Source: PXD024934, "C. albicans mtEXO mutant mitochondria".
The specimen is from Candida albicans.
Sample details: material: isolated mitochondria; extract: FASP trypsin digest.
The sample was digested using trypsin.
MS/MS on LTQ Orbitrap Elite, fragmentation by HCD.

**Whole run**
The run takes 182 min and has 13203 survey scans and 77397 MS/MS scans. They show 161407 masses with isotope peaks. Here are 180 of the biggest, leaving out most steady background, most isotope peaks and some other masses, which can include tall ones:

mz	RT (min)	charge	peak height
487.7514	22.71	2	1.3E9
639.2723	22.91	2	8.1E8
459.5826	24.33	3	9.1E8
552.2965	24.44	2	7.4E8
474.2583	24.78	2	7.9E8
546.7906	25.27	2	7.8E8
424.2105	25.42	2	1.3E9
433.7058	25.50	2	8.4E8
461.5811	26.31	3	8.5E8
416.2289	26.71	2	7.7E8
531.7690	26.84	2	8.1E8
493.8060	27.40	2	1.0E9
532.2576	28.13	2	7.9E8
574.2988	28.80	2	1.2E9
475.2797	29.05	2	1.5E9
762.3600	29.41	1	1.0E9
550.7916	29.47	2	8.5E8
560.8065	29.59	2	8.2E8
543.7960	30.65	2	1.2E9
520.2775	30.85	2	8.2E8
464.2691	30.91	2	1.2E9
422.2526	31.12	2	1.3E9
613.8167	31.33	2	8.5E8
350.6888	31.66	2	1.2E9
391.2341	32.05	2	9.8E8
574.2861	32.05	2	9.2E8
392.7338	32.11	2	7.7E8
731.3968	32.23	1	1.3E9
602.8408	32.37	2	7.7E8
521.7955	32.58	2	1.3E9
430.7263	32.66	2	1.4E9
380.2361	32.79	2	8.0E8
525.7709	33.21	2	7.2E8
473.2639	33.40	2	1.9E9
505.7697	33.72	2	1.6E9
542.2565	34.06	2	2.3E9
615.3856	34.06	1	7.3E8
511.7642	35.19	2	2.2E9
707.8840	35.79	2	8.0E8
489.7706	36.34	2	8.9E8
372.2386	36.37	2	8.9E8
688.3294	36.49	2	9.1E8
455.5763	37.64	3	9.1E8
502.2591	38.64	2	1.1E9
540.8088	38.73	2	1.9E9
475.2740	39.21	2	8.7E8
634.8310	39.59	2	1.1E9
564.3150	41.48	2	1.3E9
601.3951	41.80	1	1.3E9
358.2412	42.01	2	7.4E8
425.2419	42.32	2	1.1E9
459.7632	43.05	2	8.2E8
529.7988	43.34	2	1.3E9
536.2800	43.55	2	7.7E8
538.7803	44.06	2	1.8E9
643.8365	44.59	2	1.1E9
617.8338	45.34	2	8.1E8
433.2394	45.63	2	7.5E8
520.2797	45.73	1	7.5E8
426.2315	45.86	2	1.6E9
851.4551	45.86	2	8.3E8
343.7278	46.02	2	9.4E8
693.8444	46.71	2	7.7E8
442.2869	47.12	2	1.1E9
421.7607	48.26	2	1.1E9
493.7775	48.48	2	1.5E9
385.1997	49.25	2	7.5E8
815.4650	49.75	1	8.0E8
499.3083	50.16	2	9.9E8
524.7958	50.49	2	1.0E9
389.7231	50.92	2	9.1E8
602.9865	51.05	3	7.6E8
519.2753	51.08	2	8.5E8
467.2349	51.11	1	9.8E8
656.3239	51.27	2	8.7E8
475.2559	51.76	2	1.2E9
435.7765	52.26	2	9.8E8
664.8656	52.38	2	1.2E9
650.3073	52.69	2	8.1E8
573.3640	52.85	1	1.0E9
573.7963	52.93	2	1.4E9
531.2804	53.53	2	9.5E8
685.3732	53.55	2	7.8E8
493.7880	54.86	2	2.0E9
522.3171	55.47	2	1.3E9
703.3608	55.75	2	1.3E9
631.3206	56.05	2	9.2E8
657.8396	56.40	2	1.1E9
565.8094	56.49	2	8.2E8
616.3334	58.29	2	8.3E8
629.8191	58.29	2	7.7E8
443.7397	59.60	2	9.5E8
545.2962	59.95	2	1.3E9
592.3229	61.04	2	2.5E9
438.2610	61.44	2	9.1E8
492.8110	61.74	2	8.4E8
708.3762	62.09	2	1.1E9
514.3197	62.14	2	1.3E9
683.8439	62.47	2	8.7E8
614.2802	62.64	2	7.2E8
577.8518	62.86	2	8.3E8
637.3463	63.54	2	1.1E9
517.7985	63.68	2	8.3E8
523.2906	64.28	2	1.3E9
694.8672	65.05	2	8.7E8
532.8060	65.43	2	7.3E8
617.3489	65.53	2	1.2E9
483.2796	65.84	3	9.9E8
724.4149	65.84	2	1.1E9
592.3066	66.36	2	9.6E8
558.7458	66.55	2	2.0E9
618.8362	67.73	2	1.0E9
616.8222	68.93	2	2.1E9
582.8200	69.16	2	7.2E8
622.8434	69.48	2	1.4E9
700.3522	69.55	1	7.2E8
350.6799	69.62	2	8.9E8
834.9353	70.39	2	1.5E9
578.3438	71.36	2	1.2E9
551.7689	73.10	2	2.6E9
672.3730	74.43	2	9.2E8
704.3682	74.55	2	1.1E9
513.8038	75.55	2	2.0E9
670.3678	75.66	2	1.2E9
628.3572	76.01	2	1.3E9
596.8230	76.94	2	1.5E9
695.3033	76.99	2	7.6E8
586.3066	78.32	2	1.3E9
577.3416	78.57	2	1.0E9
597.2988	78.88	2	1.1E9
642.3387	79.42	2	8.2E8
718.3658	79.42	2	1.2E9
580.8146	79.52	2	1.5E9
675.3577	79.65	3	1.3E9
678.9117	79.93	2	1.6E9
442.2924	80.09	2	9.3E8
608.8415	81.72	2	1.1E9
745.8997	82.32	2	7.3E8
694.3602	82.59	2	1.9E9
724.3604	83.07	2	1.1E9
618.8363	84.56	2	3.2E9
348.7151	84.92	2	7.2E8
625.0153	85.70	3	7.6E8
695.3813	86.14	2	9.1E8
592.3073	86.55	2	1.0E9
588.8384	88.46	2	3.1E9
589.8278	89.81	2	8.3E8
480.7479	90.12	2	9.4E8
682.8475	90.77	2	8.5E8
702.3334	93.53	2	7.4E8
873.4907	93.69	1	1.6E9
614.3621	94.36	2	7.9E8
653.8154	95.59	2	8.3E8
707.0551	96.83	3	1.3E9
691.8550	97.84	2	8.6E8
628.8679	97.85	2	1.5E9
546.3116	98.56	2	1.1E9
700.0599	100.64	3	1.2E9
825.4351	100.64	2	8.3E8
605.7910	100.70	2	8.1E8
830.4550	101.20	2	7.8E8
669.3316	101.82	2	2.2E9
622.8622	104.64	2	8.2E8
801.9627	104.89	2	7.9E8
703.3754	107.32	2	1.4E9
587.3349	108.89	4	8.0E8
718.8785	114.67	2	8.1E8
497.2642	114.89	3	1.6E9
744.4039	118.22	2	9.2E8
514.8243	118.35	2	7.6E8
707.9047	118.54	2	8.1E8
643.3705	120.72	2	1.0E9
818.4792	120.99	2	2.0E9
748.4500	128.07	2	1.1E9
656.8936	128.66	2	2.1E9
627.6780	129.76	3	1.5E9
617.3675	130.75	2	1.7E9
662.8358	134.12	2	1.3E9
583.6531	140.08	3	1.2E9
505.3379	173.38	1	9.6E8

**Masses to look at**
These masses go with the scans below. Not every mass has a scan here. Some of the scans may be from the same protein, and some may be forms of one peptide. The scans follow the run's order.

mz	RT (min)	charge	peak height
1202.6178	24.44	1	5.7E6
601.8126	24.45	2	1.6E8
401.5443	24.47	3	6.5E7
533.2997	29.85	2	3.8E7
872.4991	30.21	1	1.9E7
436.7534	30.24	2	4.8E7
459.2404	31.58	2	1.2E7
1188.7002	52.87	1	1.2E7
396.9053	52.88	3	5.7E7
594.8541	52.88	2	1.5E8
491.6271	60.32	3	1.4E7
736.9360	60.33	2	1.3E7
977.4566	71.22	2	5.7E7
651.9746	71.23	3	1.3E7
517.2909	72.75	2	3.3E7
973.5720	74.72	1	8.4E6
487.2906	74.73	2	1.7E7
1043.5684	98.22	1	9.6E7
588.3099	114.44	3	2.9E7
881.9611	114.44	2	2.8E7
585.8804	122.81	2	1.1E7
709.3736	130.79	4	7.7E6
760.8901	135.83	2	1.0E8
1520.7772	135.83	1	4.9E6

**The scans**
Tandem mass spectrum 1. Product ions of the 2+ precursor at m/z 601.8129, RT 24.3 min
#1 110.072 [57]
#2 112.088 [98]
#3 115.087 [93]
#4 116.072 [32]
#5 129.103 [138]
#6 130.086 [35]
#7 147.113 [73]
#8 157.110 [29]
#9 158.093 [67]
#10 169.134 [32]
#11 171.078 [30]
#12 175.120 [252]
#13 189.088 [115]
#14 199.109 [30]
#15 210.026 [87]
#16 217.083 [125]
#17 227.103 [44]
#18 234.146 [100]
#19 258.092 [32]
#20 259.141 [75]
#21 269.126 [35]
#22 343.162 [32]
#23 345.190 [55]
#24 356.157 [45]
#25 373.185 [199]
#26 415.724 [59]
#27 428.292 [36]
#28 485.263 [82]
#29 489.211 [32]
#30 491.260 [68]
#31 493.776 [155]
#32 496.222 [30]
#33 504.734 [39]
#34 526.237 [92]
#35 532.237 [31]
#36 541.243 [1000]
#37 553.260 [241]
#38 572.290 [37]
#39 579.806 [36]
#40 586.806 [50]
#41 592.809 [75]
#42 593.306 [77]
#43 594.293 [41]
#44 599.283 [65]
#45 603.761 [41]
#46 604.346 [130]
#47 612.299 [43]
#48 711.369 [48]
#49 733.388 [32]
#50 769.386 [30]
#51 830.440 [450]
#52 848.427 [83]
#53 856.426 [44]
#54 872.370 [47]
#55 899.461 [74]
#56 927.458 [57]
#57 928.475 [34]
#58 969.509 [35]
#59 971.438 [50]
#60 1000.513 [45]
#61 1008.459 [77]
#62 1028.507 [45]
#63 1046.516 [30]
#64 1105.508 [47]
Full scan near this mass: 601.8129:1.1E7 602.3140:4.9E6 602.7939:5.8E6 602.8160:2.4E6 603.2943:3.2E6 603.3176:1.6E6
Marked peaks:
  175.120 y1
  491.260 y5
  604.346 y6
  733.388 y7
  830.440 y8
  415.724 y8++
  493.776 y9++
  217.083 b2
  373.185 b3
  599.283 b5
  769.386 b7
  856.426 b8
  927.458 b9
  1028.507 b10
  157.110 y1-H2O
  158.093 y1-NH3
  259.141 y2-NH3
  969.509 y9-NH3
  485.263 y9-NH3++
  356.157 b3-NH3
  189.088 a2
  345.190 a3
  899.461 a9
  1000.513 a10
  592.809 precursor-H2O++
  593.306 precursor-NH3++
  199.109 int. PE-CO
  227.103 int. PE
  112.088 immonium R-NH3
Possible identities: {"SERPELGSATR": "99%"}
From: Probable electron transfer flavoprotein subunit alpha (CAALFM_C604560WA, A0A1D8PQF9)

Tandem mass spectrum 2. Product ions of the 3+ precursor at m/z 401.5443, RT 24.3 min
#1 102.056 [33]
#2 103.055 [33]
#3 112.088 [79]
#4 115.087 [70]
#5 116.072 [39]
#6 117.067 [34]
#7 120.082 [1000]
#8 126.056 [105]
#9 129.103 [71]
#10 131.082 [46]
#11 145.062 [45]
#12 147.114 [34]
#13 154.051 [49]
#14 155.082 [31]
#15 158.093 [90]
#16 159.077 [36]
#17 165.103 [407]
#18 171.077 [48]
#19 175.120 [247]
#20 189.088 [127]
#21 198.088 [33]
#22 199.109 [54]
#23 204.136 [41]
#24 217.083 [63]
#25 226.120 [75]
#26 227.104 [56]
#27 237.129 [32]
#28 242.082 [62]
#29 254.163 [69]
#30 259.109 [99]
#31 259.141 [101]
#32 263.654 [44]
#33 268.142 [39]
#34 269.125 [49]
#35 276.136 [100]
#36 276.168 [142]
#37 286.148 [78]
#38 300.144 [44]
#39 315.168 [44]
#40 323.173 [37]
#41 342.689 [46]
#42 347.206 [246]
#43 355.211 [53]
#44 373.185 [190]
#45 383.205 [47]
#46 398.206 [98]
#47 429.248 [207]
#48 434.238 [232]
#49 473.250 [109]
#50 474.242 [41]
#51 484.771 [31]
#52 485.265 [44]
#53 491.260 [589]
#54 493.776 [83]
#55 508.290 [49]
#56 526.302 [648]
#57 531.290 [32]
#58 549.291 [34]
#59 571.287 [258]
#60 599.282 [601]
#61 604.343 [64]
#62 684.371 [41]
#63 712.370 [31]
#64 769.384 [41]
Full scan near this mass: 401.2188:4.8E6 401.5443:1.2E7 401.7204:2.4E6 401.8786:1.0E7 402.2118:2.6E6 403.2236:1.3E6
The same neutral mass as scan 1, in a different charge state and at about the same time. Recurring here: that scan's b2, b3, b5, b7, y1, y5, y6 and y9++.
Marked peaks:
  175.120 y1
  276.168 y2
  347.206 y3
  434.238 y4
  491.260 y5
  604.343 y6
  493.776 y9++
  217.083 b2
  373.185 b3
  599.282 b5
  300.144 b5++
  712.370 b6
  769.384 b7
  158.093 y1-NH3
  259.141 y2-NH3
  165.103 y3-H2O++
  473.250 y5-H2O
  237.129 y5-H2O++
  484.771 y9-H2O++
  485.265 y9-NH3++
  549.291 y10-H2O++
  189.088 a2
  571.287 a5
  684.371 a6
  117.067 int. GS-CO
  131.082 int. SA-CO
  145.062 int. GS
  159.077 int. SA
  199.109 int. PE-CO
  227.104 int. PE
  254.163 int. RP
  383.205 int. ERP
  102.056 immonium E
  112.088 immonium R-NH3
Possible identities: {"SERPELGSATR": "99%"}
From: Probable electron transfer flavoprotein subunit alpha (CAALFM_C604560WA, A0A1D8PQF9)

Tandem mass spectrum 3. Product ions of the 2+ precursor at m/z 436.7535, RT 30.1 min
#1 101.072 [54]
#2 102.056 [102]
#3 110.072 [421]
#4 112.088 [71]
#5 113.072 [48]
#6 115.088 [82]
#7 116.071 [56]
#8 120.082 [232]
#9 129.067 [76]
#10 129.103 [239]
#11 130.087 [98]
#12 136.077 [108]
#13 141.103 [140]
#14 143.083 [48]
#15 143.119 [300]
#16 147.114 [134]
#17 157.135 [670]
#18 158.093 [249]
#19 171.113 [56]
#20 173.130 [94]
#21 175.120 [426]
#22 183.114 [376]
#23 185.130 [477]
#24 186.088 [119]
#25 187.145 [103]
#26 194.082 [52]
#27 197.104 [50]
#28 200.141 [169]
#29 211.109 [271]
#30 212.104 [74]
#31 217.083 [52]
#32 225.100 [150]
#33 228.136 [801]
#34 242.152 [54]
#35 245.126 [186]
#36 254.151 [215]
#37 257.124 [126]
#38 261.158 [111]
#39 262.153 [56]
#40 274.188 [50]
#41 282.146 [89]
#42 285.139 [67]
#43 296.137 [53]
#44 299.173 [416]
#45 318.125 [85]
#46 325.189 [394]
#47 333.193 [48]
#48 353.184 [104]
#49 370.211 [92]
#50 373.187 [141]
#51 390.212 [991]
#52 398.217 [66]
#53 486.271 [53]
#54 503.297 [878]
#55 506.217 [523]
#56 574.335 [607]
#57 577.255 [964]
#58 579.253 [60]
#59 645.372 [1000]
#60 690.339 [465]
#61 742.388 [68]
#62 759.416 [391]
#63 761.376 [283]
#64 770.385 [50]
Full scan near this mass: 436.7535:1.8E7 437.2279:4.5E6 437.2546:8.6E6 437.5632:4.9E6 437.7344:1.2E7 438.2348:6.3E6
Marked peaks:
  175.120 y1
  262.153 y2
  333.193 y3
  390.212 y4
  503.297 y5
  574.335 y6
  645.372 y7
  759.416 y8
  228.136 b2
  299.173 b3
  370.211 b4
  158.093 y1-NH3
  245.126 y2-NH3
  373.187 y4-NH3
  486.271 y5-NH3
  742.388 y8-NH3
  211.109 b2-NH3
  282.146 b3-NH3
  353.184 b4-NH3
  200.141 a2
  101.072 int. GA-CO
  115.088 int. AA-CO
  129.067 int. GA
  143.083 int. AA
  143.119 int. IG-CO
  171.113 int. IG
  186.088 int. NA
  242.152 int. AIG
  257.124 int. NAA
  112.088 immonium R-NH3
Possible identities: {"LNAAIGASR": "99%"}
From: Probable electron transfer flavoprotein subunit alpha (CAALFM_C604560WA, A0A1D8PQF9)
Looks chimeric with: LAIAGNC[Carbamidomethyl]R/2 at m/z 437.73, with b2 185.130, y4 506.217, y5 577.255, y6 690.339, y7 761.376

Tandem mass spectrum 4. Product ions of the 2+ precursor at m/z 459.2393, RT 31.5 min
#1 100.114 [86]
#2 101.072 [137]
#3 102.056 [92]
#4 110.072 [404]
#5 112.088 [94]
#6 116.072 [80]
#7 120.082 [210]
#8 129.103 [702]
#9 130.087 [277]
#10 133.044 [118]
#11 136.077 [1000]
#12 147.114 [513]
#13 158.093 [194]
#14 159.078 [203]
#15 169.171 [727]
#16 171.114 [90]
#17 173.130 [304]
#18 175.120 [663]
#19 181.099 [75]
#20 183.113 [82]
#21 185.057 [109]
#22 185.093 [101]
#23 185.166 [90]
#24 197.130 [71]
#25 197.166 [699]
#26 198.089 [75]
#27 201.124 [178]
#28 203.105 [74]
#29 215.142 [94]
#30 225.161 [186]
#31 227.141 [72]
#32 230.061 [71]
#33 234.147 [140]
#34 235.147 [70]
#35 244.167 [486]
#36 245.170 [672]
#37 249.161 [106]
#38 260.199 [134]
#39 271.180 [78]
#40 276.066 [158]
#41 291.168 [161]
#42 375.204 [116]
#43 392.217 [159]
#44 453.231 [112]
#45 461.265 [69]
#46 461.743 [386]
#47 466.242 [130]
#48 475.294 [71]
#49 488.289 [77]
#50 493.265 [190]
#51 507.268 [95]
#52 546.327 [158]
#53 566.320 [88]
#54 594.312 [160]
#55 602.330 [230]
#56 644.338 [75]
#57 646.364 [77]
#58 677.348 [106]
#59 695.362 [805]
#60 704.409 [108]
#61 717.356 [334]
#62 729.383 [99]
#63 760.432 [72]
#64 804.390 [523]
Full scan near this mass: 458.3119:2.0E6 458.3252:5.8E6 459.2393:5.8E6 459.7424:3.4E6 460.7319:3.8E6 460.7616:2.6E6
Marked peaks:
  175.120 y1
  375.204 y3
  488.289 y4
  602.330 y5
  717.356 y6
  804.390 y7
  201.124 b2
  158.093 y1-NH3
  183.113 b2-H2O
  173.130 a2
  102.056 immonium E
  112.088 immonium R-NH3
Possible identities: {"LSDNLEAR": "99%"}
From: CCR4-NOT core subunit (CAALFM_C703840WA, A0A1D8PRG1)

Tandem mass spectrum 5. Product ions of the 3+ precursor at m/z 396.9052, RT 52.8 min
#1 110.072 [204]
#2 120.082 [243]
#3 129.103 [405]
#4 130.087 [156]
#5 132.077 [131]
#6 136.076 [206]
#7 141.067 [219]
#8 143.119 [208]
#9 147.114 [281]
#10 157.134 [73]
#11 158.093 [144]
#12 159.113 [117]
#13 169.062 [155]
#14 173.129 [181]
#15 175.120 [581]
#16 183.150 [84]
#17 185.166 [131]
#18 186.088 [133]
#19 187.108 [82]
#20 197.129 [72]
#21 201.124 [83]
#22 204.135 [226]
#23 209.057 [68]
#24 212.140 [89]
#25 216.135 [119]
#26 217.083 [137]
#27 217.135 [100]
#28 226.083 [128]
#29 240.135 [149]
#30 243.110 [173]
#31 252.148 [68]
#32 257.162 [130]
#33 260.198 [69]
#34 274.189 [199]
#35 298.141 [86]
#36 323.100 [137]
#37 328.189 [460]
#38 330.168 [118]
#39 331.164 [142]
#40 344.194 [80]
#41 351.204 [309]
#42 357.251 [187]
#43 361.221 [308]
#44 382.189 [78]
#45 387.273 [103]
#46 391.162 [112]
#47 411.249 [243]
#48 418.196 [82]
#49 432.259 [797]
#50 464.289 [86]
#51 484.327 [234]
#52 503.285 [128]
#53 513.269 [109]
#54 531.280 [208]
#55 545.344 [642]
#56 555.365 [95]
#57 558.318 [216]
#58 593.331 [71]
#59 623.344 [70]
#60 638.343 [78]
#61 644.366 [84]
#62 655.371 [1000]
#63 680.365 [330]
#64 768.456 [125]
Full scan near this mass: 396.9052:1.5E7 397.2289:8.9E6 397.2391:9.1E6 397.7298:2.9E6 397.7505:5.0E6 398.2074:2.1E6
Marked peaks:
  175.120 y1
  274.189 y2
  361.221 y3
  432.259 y4
  545.344 y5
  216.135 b2
  331.164 b3
  418.196 b4
  531.280 b5
  644.366 b6
  158.093 y1-NH3
  257.162 y2-NH3
  344.194 y3-NH3
  513.269 b5-H2O
  503.285 a5
Possible identities: {"SKDSIILASVR": "99%"}
From: Probable electron transfer flavoprotein subunit alpha (CAALFM_C604560WA, A0A1D8PQF9)

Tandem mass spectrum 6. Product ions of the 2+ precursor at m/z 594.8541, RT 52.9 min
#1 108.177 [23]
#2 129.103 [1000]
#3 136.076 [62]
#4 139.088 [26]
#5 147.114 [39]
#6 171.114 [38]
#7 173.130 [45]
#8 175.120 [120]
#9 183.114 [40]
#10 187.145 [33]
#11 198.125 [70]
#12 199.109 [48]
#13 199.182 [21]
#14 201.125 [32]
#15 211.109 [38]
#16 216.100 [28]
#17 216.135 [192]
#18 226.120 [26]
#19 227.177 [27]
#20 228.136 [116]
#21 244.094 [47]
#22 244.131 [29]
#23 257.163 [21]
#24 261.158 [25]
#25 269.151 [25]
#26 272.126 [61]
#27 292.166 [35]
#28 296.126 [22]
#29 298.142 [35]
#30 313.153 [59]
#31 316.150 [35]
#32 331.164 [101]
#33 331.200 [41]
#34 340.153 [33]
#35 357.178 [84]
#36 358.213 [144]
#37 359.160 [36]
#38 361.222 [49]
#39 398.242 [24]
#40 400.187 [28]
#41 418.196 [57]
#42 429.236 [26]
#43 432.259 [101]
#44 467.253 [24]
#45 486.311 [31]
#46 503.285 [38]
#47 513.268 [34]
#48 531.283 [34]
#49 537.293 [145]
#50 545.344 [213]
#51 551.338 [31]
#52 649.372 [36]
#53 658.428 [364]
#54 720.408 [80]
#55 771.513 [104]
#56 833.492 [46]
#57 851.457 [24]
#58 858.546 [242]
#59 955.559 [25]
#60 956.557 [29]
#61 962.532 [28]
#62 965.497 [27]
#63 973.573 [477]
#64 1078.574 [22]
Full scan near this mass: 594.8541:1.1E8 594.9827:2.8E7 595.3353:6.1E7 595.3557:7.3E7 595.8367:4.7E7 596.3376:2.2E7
Same neutral mass as scan 5, in a different charge state and at about the same time. Shared peaks include that scan's b2, b3, b4, b5, y1, y3, y4 and y5.
Marked peaks:
  175.120 y1
  361.222 y3
  432.259 y4
  545.344 y5
  658.428 y6
  771.513 y7
  858.546 y8
  973.573 y9
  551.338 y10++
  216.135 b2
  331.164 b3
  418.196 b4
  531.283 b5
  257.163 y2-NH3
  955.559 y9-H2O
  198.125 b2-H2O
  199.109 b2-NH3
  313.153 b3-H2O
  400.187 b4-H2O
  513.268 b5-H2O
  503.285 a5
  173.130 int. SI-CO
  183.114 int. SI-H2O
  199.182 int. II-CO
  201.125 int. SI
  227.177 int. II
  244.131 int. KD
  298.142 int. DSI-H2O
  316.150 int. DSI
  429.236 int. DSII
  956.557 y9-H2O isotope
Possible identities: {"SKDSIILASVR": "99%"}
From: Probable electron transfer flavoprotein subunit alpha (CAALFM_C604560WA, A0A1D8PQF9)

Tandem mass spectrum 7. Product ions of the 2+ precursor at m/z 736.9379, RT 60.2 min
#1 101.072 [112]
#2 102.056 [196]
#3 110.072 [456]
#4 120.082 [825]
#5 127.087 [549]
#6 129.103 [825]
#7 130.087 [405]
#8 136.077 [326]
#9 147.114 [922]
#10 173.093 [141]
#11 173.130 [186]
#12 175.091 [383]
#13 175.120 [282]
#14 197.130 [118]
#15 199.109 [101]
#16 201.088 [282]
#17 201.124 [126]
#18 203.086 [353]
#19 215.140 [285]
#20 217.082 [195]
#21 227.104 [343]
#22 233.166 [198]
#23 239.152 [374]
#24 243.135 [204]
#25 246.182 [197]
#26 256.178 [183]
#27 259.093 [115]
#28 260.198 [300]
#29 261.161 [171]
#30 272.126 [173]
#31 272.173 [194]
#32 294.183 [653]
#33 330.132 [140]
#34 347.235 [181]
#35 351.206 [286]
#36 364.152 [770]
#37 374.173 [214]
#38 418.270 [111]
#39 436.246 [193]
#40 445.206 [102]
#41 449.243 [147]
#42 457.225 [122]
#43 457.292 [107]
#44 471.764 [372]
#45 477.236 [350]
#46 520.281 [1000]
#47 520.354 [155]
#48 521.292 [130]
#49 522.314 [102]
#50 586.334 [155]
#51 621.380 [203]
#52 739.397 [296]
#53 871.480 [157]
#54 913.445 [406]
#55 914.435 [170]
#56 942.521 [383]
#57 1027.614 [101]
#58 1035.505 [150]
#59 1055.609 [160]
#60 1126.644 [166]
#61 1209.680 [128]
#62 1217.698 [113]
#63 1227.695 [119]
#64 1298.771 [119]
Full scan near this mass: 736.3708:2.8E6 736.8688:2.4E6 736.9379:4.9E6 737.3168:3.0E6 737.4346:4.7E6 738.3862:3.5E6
Marked peaks:
  147.114 y1
  246.182 y2
  347.235 y3
  418.270 y4
  1217.698 y12
  256.178 b2
  871.480 b8
  436.246 b8++
  942.521 b9
  471.764 b9++
  1055.609 b10
  1126.644 b11
  1227.695 b12
  129.103 y1-H2O
  130.087 y1-NH3
  239.152 b2-NH3
  1209.680 b12-H2O
  1027.614 a10
  136.077 immonium Y
Possible identities: {"VRPIYAGNALATVK": "99%"}
From: Probable electron transfer flavoprotein subunit alpha (CAALFM_C604560WA, A0A1D8PQF9)

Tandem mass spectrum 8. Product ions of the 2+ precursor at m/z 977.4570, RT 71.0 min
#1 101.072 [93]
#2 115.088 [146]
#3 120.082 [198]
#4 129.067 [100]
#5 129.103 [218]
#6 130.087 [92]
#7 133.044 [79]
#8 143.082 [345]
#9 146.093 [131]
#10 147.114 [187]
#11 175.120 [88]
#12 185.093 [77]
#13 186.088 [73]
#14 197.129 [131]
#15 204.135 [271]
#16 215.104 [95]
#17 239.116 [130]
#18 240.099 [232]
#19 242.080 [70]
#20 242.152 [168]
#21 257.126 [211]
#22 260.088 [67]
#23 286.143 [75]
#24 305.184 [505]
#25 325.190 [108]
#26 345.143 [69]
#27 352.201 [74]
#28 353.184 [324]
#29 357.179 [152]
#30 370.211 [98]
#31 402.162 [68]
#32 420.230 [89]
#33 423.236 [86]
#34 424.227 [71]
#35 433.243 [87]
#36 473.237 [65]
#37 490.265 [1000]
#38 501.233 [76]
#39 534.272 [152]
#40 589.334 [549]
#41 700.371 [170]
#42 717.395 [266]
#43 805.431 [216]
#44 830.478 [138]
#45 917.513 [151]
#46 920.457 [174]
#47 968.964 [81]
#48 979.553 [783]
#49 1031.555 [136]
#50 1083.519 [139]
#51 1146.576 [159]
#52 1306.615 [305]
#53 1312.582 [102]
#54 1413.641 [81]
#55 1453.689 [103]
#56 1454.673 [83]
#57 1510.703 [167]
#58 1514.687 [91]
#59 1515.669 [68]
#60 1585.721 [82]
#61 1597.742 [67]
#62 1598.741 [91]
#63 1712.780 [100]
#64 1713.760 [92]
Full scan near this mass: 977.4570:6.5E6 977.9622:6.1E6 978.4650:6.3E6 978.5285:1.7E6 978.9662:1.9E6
Marked peaks:
  147.114 y1
  204.135 y2
  305.184 y3
  433.243 y4
  490.265 y5
  589.334 y6
  717.395 y7
  830.478 y8
  917.513 y9
  1031.555 y10
  1146.576 y11
  1306.615 y12
  1453.689 y13
  1510.703 y14
  1597.742 y15
  1712.780 y16
  143.082 b2
  242.152 b3
  357.179 b4
  501.233 b6
  129.103 y1-H2O
  130.087 y1-NH3
  473.237 y5-NH3
  700.371 y7-NH3
  115.088 a2
  186.088 int. GQ
  215.104 int. VD
  242.080 int. DSG-H2O
  260.088 int. DSG
  286.143 int. AVD
  101.072 immonium Q
  120.082 immonium F
  133.044 immonium C(cam)
  1598.741 y15 isotope
Possible identities: {"AAVDSGFC[Carbamidomethyl]DNSLQVGQTGK": "99%"}
From: Probable electron transfer flavoprotein subunit alpha (CAALFM_C604560WA, A0A1D8PQF9)

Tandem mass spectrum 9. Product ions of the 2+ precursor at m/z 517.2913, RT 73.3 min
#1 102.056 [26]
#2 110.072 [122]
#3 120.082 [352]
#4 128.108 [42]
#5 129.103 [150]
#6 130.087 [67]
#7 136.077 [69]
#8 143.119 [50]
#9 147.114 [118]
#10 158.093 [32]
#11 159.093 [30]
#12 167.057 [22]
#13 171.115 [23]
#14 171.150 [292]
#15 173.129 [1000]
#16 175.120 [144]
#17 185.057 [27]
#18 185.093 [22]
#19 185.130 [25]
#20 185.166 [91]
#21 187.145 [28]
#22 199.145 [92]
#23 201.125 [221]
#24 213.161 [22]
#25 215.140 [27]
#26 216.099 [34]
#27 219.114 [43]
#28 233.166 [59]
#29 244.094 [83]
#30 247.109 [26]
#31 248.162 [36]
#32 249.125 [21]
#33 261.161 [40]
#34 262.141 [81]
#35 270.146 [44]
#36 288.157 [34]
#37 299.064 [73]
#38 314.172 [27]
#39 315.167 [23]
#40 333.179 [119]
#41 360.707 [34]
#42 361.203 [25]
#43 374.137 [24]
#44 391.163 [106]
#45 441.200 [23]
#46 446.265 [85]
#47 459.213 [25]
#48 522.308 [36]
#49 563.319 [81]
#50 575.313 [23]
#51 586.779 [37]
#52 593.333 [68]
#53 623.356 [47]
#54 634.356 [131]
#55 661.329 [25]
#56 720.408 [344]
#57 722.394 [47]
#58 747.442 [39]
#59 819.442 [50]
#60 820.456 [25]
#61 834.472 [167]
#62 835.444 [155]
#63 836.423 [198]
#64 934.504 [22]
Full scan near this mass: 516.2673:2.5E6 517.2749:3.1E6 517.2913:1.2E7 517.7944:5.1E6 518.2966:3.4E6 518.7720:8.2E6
Marked peaks:
  175.120 y1
  522.308 y4
  623.356 y5
  720.408 y6
  360.707 y6++
  835.444 y7
  934.504 y8
  199.145 b2
  314.172 b3
  158.093 y1-NH3
  171.150 a2
  120.082 immonium F
Possible identities: {"VVDPTTFVR": "99%"}
From: Probable electron transfer flavoprotein subunit alpha (CAALFM_C604560WA, A0A1D8PQF9)

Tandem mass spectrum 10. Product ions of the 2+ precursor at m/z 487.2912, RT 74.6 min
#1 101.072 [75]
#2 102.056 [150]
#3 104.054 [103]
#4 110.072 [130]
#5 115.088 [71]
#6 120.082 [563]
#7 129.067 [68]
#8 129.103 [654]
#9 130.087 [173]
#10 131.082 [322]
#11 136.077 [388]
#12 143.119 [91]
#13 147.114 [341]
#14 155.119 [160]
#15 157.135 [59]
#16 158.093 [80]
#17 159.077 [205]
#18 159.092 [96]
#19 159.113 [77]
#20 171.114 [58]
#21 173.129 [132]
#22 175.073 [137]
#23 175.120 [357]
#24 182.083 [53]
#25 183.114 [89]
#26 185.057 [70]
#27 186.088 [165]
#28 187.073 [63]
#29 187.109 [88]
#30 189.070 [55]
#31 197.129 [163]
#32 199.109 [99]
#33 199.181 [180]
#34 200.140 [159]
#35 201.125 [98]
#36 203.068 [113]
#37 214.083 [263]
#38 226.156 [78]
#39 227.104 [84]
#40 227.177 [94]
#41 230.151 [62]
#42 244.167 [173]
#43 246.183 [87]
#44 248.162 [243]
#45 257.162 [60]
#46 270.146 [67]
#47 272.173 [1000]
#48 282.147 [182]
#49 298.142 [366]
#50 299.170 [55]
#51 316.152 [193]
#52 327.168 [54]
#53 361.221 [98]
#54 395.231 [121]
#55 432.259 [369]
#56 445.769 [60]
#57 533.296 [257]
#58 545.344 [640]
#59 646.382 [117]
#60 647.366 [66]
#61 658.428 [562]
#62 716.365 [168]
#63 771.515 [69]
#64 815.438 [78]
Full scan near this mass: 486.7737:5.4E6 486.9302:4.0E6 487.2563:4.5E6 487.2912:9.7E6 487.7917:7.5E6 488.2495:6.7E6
Against scan 6, the neutral mass is about 215.13 Da lighter. The peaks in common include that scan's y1, y3, y4, y5, y6 and y7. Shifted by that mass: scan 6's b4 to 203.068 (b2 here), b5 to 316.152 (b3 here).
Marked peaks:
  175.120 y1
  361.221 y3
  432.259 y4
  545.344 y5
  658.428 y6
  771.515 y7
  203.068 b2
  316.152 b3
  158.093 y1-NH3
  257.162 y2-NH3
  185.057 b2-H2O
  298.142 b3-H2O
  175.073 a2
Possible identities: {"DSIILASVR": "99%"}
From: Probable electron transfer flavoprotein subunit alpha (CAALFM_C604560WA, A0A1D8PQF9)

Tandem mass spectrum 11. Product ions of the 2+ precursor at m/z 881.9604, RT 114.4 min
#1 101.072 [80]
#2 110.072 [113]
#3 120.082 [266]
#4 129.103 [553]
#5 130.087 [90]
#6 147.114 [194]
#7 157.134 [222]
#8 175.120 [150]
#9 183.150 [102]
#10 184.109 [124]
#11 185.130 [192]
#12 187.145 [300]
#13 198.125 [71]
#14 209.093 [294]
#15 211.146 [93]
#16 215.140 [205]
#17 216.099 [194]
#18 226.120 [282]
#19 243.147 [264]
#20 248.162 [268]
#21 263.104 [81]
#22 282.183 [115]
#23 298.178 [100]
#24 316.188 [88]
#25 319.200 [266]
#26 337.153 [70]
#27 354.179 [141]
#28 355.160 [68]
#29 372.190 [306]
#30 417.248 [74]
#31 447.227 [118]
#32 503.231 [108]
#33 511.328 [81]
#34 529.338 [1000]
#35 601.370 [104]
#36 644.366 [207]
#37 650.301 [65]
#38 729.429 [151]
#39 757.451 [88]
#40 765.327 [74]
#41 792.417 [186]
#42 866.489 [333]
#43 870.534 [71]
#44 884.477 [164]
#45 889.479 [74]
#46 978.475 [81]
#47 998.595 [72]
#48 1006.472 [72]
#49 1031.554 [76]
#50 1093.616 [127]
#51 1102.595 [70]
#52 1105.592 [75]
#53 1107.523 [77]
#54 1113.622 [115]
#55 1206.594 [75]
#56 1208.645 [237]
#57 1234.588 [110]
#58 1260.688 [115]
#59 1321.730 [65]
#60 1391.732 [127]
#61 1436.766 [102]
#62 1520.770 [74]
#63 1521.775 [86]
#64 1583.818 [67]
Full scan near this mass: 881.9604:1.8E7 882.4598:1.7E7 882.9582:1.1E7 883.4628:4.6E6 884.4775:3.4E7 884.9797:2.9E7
Marked peaks:
  147.114 y1
  248.162 y2
  319.200 y3
  529.338 y5
  644.366 y6
  757.451 y7
  870.534 y8
  998.595 y9
  1113.622 y10
  1260.688 y11
  1391.732 y12
  1520.770 y13
  243.147 b2
  372.190 b3
  503.231 b4
  650.301 b5
  765.327 b6
  1006.472 b8
  1234.588 b10
  129.103 y1-H2O
  130.087 y1-NH3
  511.328 y5-H2O
  226.120 b2-NH3
  354.179 b3-H2O
  355.160 b3-NH3
  978.475 a8
  1206.594 a10
  157.134 int. LA-CO
  183.150 int. PL-CO
  185.130 int. LA
  211.146 int. PL
  263.104 int. FD
  282.183 int. PLA
  101.072 immonium Q
  120.082 immonium F
  1521.775 y13 isotope
Possible identities: {"NKEMFDQLIDPLATK": "99%"}
From: Probable electron transfer flavoprotein subunit alpha (CAALFM_C604560WA, A0A1D8PQF9)

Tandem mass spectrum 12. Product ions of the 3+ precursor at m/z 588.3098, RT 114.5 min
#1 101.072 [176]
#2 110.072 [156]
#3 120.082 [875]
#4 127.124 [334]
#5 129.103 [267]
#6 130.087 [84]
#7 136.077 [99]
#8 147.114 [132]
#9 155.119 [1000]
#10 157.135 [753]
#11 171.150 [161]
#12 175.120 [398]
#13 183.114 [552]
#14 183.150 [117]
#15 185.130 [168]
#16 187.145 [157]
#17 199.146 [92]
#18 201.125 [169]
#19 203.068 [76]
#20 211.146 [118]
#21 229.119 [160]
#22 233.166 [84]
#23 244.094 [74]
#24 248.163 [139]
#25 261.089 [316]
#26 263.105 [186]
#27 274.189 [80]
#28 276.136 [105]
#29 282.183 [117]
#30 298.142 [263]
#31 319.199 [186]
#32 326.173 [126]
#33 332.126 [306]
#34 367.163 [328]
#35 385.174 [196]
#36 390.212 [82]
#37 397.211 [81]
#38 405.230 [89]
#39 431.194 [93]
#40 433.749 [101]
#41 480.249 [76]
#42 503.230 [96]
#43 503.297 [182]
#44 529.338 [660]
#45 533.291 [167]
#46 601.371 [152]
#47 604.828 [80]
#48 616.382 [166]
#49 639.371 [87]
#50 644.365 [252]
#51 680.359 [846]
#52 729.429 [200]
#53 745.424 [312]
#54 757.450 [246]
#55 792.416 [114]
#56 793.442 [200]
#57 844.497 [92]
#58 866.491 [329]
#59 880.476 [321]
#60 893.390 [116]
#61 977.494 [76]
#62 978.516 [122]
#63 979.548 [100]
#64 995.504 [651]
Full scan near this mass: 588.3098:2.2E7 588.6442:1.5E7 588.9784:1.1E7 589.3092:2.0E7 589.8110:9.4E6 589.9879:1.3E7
The same neutral mass as scan 11, in a different charge state and at about the same time. Shared peaks include that scan's b4, y1, y2, y3, y5, y6 and y7.
Marked peaks:
  147.114 y1
  248.163 y2
  319.199 y3
  529.338 y5
  644.365 y6
  757.450 y7
  503.230 b4
  893.390 b7
  129.103 y1-H2O
  130.087 y1-NH3
  101.072 immonium Q
  120.082 immonium F
Possible identities: {"NKEMFDQLIDPLATK": "98%"}
From: Probable electron transfer flavoprotein subunit alpha (CAALFM_C604560WA, A0A1D8PQF9)

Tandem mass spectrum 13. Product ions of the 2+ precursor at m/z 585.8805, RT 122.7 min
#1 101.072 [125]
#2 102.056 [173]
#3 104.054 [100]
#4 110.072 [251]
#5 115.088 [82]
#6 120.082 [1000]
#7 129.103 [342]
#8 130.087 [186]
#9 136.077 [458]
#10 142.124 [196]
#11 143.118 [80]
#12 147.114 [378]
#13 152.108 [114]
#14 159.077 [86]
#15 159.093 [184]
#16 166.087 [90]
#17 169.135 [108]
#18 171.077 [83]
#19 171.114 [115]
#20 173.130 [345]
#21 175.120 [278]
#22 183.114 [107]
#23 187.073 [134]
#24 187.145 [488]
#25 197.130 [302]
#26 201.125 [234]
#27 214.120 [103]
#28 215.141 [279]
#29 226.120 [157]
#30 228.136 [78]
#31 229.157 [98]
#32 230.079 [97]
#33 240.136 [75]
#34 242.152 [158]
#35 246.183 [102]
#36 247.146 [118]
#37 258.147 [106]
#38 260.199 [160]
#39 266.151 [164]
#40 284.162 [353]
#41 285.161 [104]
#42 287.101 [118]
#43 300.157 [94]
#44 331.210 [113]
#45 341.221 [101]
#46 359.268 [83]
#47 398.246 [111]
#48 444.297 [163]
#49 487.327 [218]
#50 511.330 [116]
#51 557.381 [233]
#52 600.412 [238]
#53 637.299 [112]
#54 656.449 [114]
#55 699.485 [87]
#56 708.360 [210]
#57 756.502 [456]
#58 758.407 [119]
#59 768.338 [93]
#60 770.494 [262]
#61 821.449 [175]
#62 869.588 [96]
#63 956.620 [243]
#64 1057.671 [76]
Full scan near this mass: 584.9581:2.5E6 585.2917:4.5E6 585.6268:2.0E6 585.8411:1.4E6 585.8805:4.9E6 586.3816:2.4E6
Marked peaks:
  147.114 y1
  246.183 y2
  359.268 y3
  487.327 y5
  600.412 y6
  699.485 y7
  756.502 y8
  869.588 y9
  956.620 y10
  1057.671 y11
  215.141 b2
  129.103 y1-H2O
  130.087 y1-NH3
  229.157 y2-NH3
  197.130 b2-H2O
  284.162 b3-H2O
  187.145 a2
  240.136 int. SLG-H2O
  242.152 int. IGA
  258.147 int. SLG
  341.221 int. VIGA
Possible identities: {"LTSLGVIGALVK": "99%"}
From: CCR4-NOT core subunit (CAALFM_C703840WA, A0A1D8PRG1)

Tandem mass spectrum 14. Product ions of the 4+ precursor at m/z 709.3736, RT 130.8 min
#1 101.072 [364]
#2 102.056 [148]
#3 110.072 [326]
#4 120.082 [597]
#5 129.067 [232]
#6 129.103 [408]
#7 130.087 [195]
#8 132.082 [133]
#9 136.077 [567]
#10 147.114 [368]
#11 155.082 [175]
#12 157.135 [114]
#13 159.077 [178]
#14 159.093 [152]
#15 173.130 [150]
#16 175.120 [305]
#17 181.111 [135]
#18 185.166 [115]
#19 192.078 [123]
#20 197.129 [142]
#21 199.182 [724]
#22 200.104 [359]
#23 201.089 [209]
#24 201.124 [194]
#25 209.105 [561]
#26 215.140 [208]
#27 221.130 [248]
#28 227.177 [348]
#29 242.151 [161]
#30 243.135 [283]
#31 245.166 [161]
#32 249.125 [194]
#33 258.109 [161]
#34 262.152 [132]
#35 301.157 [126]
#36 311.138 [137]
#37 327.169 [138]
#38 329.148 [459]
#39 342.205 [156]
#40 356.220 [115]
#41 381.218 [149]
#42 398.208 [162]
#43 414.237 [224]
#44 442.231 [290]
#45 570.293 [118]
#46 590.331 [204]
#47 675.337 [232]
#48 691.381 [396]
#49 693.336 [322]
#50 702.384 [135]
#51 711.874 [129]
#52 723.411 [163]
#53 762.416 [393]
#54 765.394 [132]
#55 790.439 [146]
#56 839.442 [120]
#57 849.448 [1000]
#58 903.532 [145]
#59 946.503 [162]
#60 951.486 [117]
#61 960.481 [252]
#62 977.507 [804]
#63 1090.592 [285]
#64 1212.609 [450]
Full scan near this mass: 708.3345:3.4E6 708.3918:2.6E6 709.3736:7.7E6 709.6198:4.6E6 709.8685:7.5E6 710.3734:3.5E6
Marked peaks: none made
Possible identities: no peptide assigned
Part of the spectrum fits: AGAELQSATSAAVSR/2 at m/z 709.87, with b2 129.067, y1 175.120, b3 200.104, y2 262.152, b4 329.148, b5 442.231, y9 849.448, y10 977.507, y11 1090.592

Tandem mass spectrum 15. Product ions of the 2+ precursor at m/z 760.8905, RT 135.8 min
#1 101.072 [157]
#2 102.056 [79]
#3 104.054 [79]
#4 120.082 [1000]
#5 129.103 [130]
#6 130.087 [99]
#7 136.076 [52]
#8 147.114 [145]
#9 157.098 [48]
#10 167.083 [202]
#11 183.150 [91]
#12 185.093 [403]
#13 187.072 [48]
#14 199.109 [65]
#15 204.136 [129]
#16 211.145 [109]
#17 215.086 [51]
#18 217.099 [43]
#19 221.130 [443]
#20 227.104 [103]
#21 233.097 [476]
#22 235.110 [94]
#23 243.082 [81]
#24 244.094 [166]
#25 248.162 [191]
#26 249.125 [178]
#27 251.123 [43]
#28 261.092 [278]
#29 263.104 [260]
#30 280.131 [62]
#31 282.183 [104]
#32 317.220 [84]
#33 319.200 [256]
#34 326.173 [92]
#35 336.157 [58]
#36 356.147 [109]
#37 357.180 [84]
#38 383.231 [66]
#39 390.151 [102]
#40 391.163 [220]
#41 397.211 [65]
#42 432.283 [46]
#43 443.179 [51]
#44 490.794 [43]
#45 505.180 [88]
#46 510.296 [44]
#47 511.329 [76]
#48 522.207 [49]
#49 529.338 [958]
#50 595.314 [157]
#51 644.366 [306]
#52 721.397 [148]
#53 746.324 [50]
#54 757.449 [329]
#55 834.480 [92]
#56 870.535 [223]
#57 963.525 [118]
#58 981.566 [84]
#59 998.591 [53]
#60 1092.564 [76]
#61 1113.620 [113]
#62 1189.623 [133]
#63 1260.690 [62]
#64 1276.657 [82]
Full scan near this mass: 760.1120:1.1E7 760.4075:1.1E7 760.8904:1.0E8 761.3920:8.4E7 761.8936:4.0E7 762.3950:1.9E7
Compared with scan 11, the neutral mass is about 242.14 Da lighter. Recurring here: that scan's y3, y5, y6, y7, y8, y9, y10 and y11. Moved by the same mass: scan 11's b4 to 261.092 (b2 here).
Marked peaks:
  147.114 y1
  248.162 y2
  319.200 y3
  432.283 y4
  529.338 y5
  644.366 y6
  757.449 y7
  870.535 y8
  998.591 y9
  1113.620 y10
  1260.690 y11
  261.092 b2
  129.103 y1-H2O
  130.087 y1-NH3
  511.329 y5-H2O
  981.566 y9-NH3
  490.794 y9-H2O++
  243.082 b2-H2O
  390.151 b3-H2O
  505.180 b4-H2O
  746.324 b6-H2O
  102.056 a1
  233.097 a2
  183.150 int. PL-CO
  211.145 int. PL
  235.110 int. FD-CO
  244.094 int. DQ
  263.104 int. FD
  282.183 int. PLA
  326.173 int. IDP
  357.180 int. DQL
  383.231 int. PLAT
  391.163 int. FDQ
  397.211 int. DPLA
  522.207 int. MFDQ
  101.072 immonium Q
  104.054 immonium M
  120.082 immonium F
Possible identities: {"EMFDQLIDPLATK": "99%"}
From: Probable electron transfer flavoprotein subunit alpha (CAALFM_C604560WA, A0A1D8PQF9)

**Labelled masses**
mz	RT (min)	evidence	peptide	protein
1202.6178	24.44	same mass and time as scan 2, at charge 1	SERPELGSATR	Probable electron transfer flavoprotein subunit alpha (A0A1D8PQF9)
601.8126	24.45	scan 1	SERPELGSATR	Probable electron transfer flavoprotein subunit alpha (A0A1D8PQF9)
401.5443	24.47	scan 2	SERPELGSATR	Probable electron transfer flavoprotein subunit alpha (A0A1D8PQF9)
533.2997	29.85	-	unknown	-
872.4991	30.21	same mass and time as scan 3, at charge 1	LNAAIGASR	Probable electron transfer flavoprotein subunit alpha (A0A1D8PQF9)
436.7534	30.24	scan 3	LNAAIGASR	Probable electron transfer flavoprotein subunit alpha (A0A1D8PQF9)
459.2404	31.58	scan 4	LSDNLEAR	CCR4-NOT core subunit (A0A1D8PRG1)
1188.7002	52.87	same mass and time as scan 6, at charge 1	SKDSIILASVR	Probable electron transfer flavoprotein subunit alpha (A0A1D8PQF9)
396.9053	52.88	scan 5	SKDSIILASVR	Probable electron transfer flavoprotein subunit alpha (A0A1D8PQF9)
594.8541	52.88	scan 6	SKDSIILASVR	Probable electron transfer flavoprotein subunit alpha (A0A1D8PQF9)
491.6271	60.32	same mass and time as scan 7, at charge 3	VRPIYAGNALATVK	Probable electron transfer flavoprotein subunit alpha (A0A1D8PQF9)
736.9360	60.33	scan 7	VRPIYAGNALATVK	Probable electron transfer flavoprotein subunit alpha (A0A1D8PQF9)
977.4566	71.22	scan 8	AAVDSGFC[Carbamidomethyl]DNSLQVGQTGK	Probable electron transfer flavoprotein subunit alpha (A0A1D8PQF9)
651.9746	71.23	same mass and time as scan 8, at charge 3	AAVDSGFC[Carbamidomethyl]DNSLQVGQTGK	Probable electron transfer flavoprotein subunit alpha (A0A1D8PQF9)
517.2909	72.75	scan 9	VVDPTTFVR	Probable electron transfer flavoprotein subunit alpha (A0A1D8PQF9)
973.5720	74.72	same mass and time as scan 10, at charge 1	DSIILASVR	Probable electron transfer flavoprotein subunit alpha (A0A1D8PQF9)
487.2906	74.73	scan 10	DSIILASVR	Probable electron transfer flavoprotein subunit alpha (A0A1D8PQF9)
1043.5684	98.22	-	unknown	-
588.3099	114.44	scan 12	NKEMFDQLIDPLATK	Probable electron transfer flavoprotein subunit alpha (A0A1D8PQF9)
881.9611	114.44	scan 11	NKEMFDQLIDPLATK	Probable electron transfer flavoprotein subunit alpha (A0A1D8PQF9)
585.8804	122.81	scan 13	LTSLGVIGALVK	CCR4-NOT core subunit (A0A1D8PRG1)
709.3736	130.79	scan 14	unknown	-
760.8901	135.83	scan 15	EMFDQLIDPLATK	Probable electron transfer flavoprotein subunit alpha (A0A1D8PQF9)
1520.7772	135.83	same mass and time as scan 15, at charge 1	EMFDQLIDPLATK	Probable electron transfer flavoprotein subunit alpha (A0A1D8PQF9)

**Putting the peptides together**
- Scans 1, 2, 3, 5, 6, 7, 8, 9, 10, 11, 12 and 15: 9 peptides of Probable electron transfer flavoprotein subunit alpha (CAALFM_C604560WA, A0A1D8PQF9). These scans cover residues 135-166, 205-215 and 225-267 of its 329 residues.
- Scans 4 and 13: 2 peptides of CCR4-NOT core subunit (CAALFM_C703840WA, A0A1D8PRG1). These scans cover residues 147-158 and 283-290 of its 331 residues.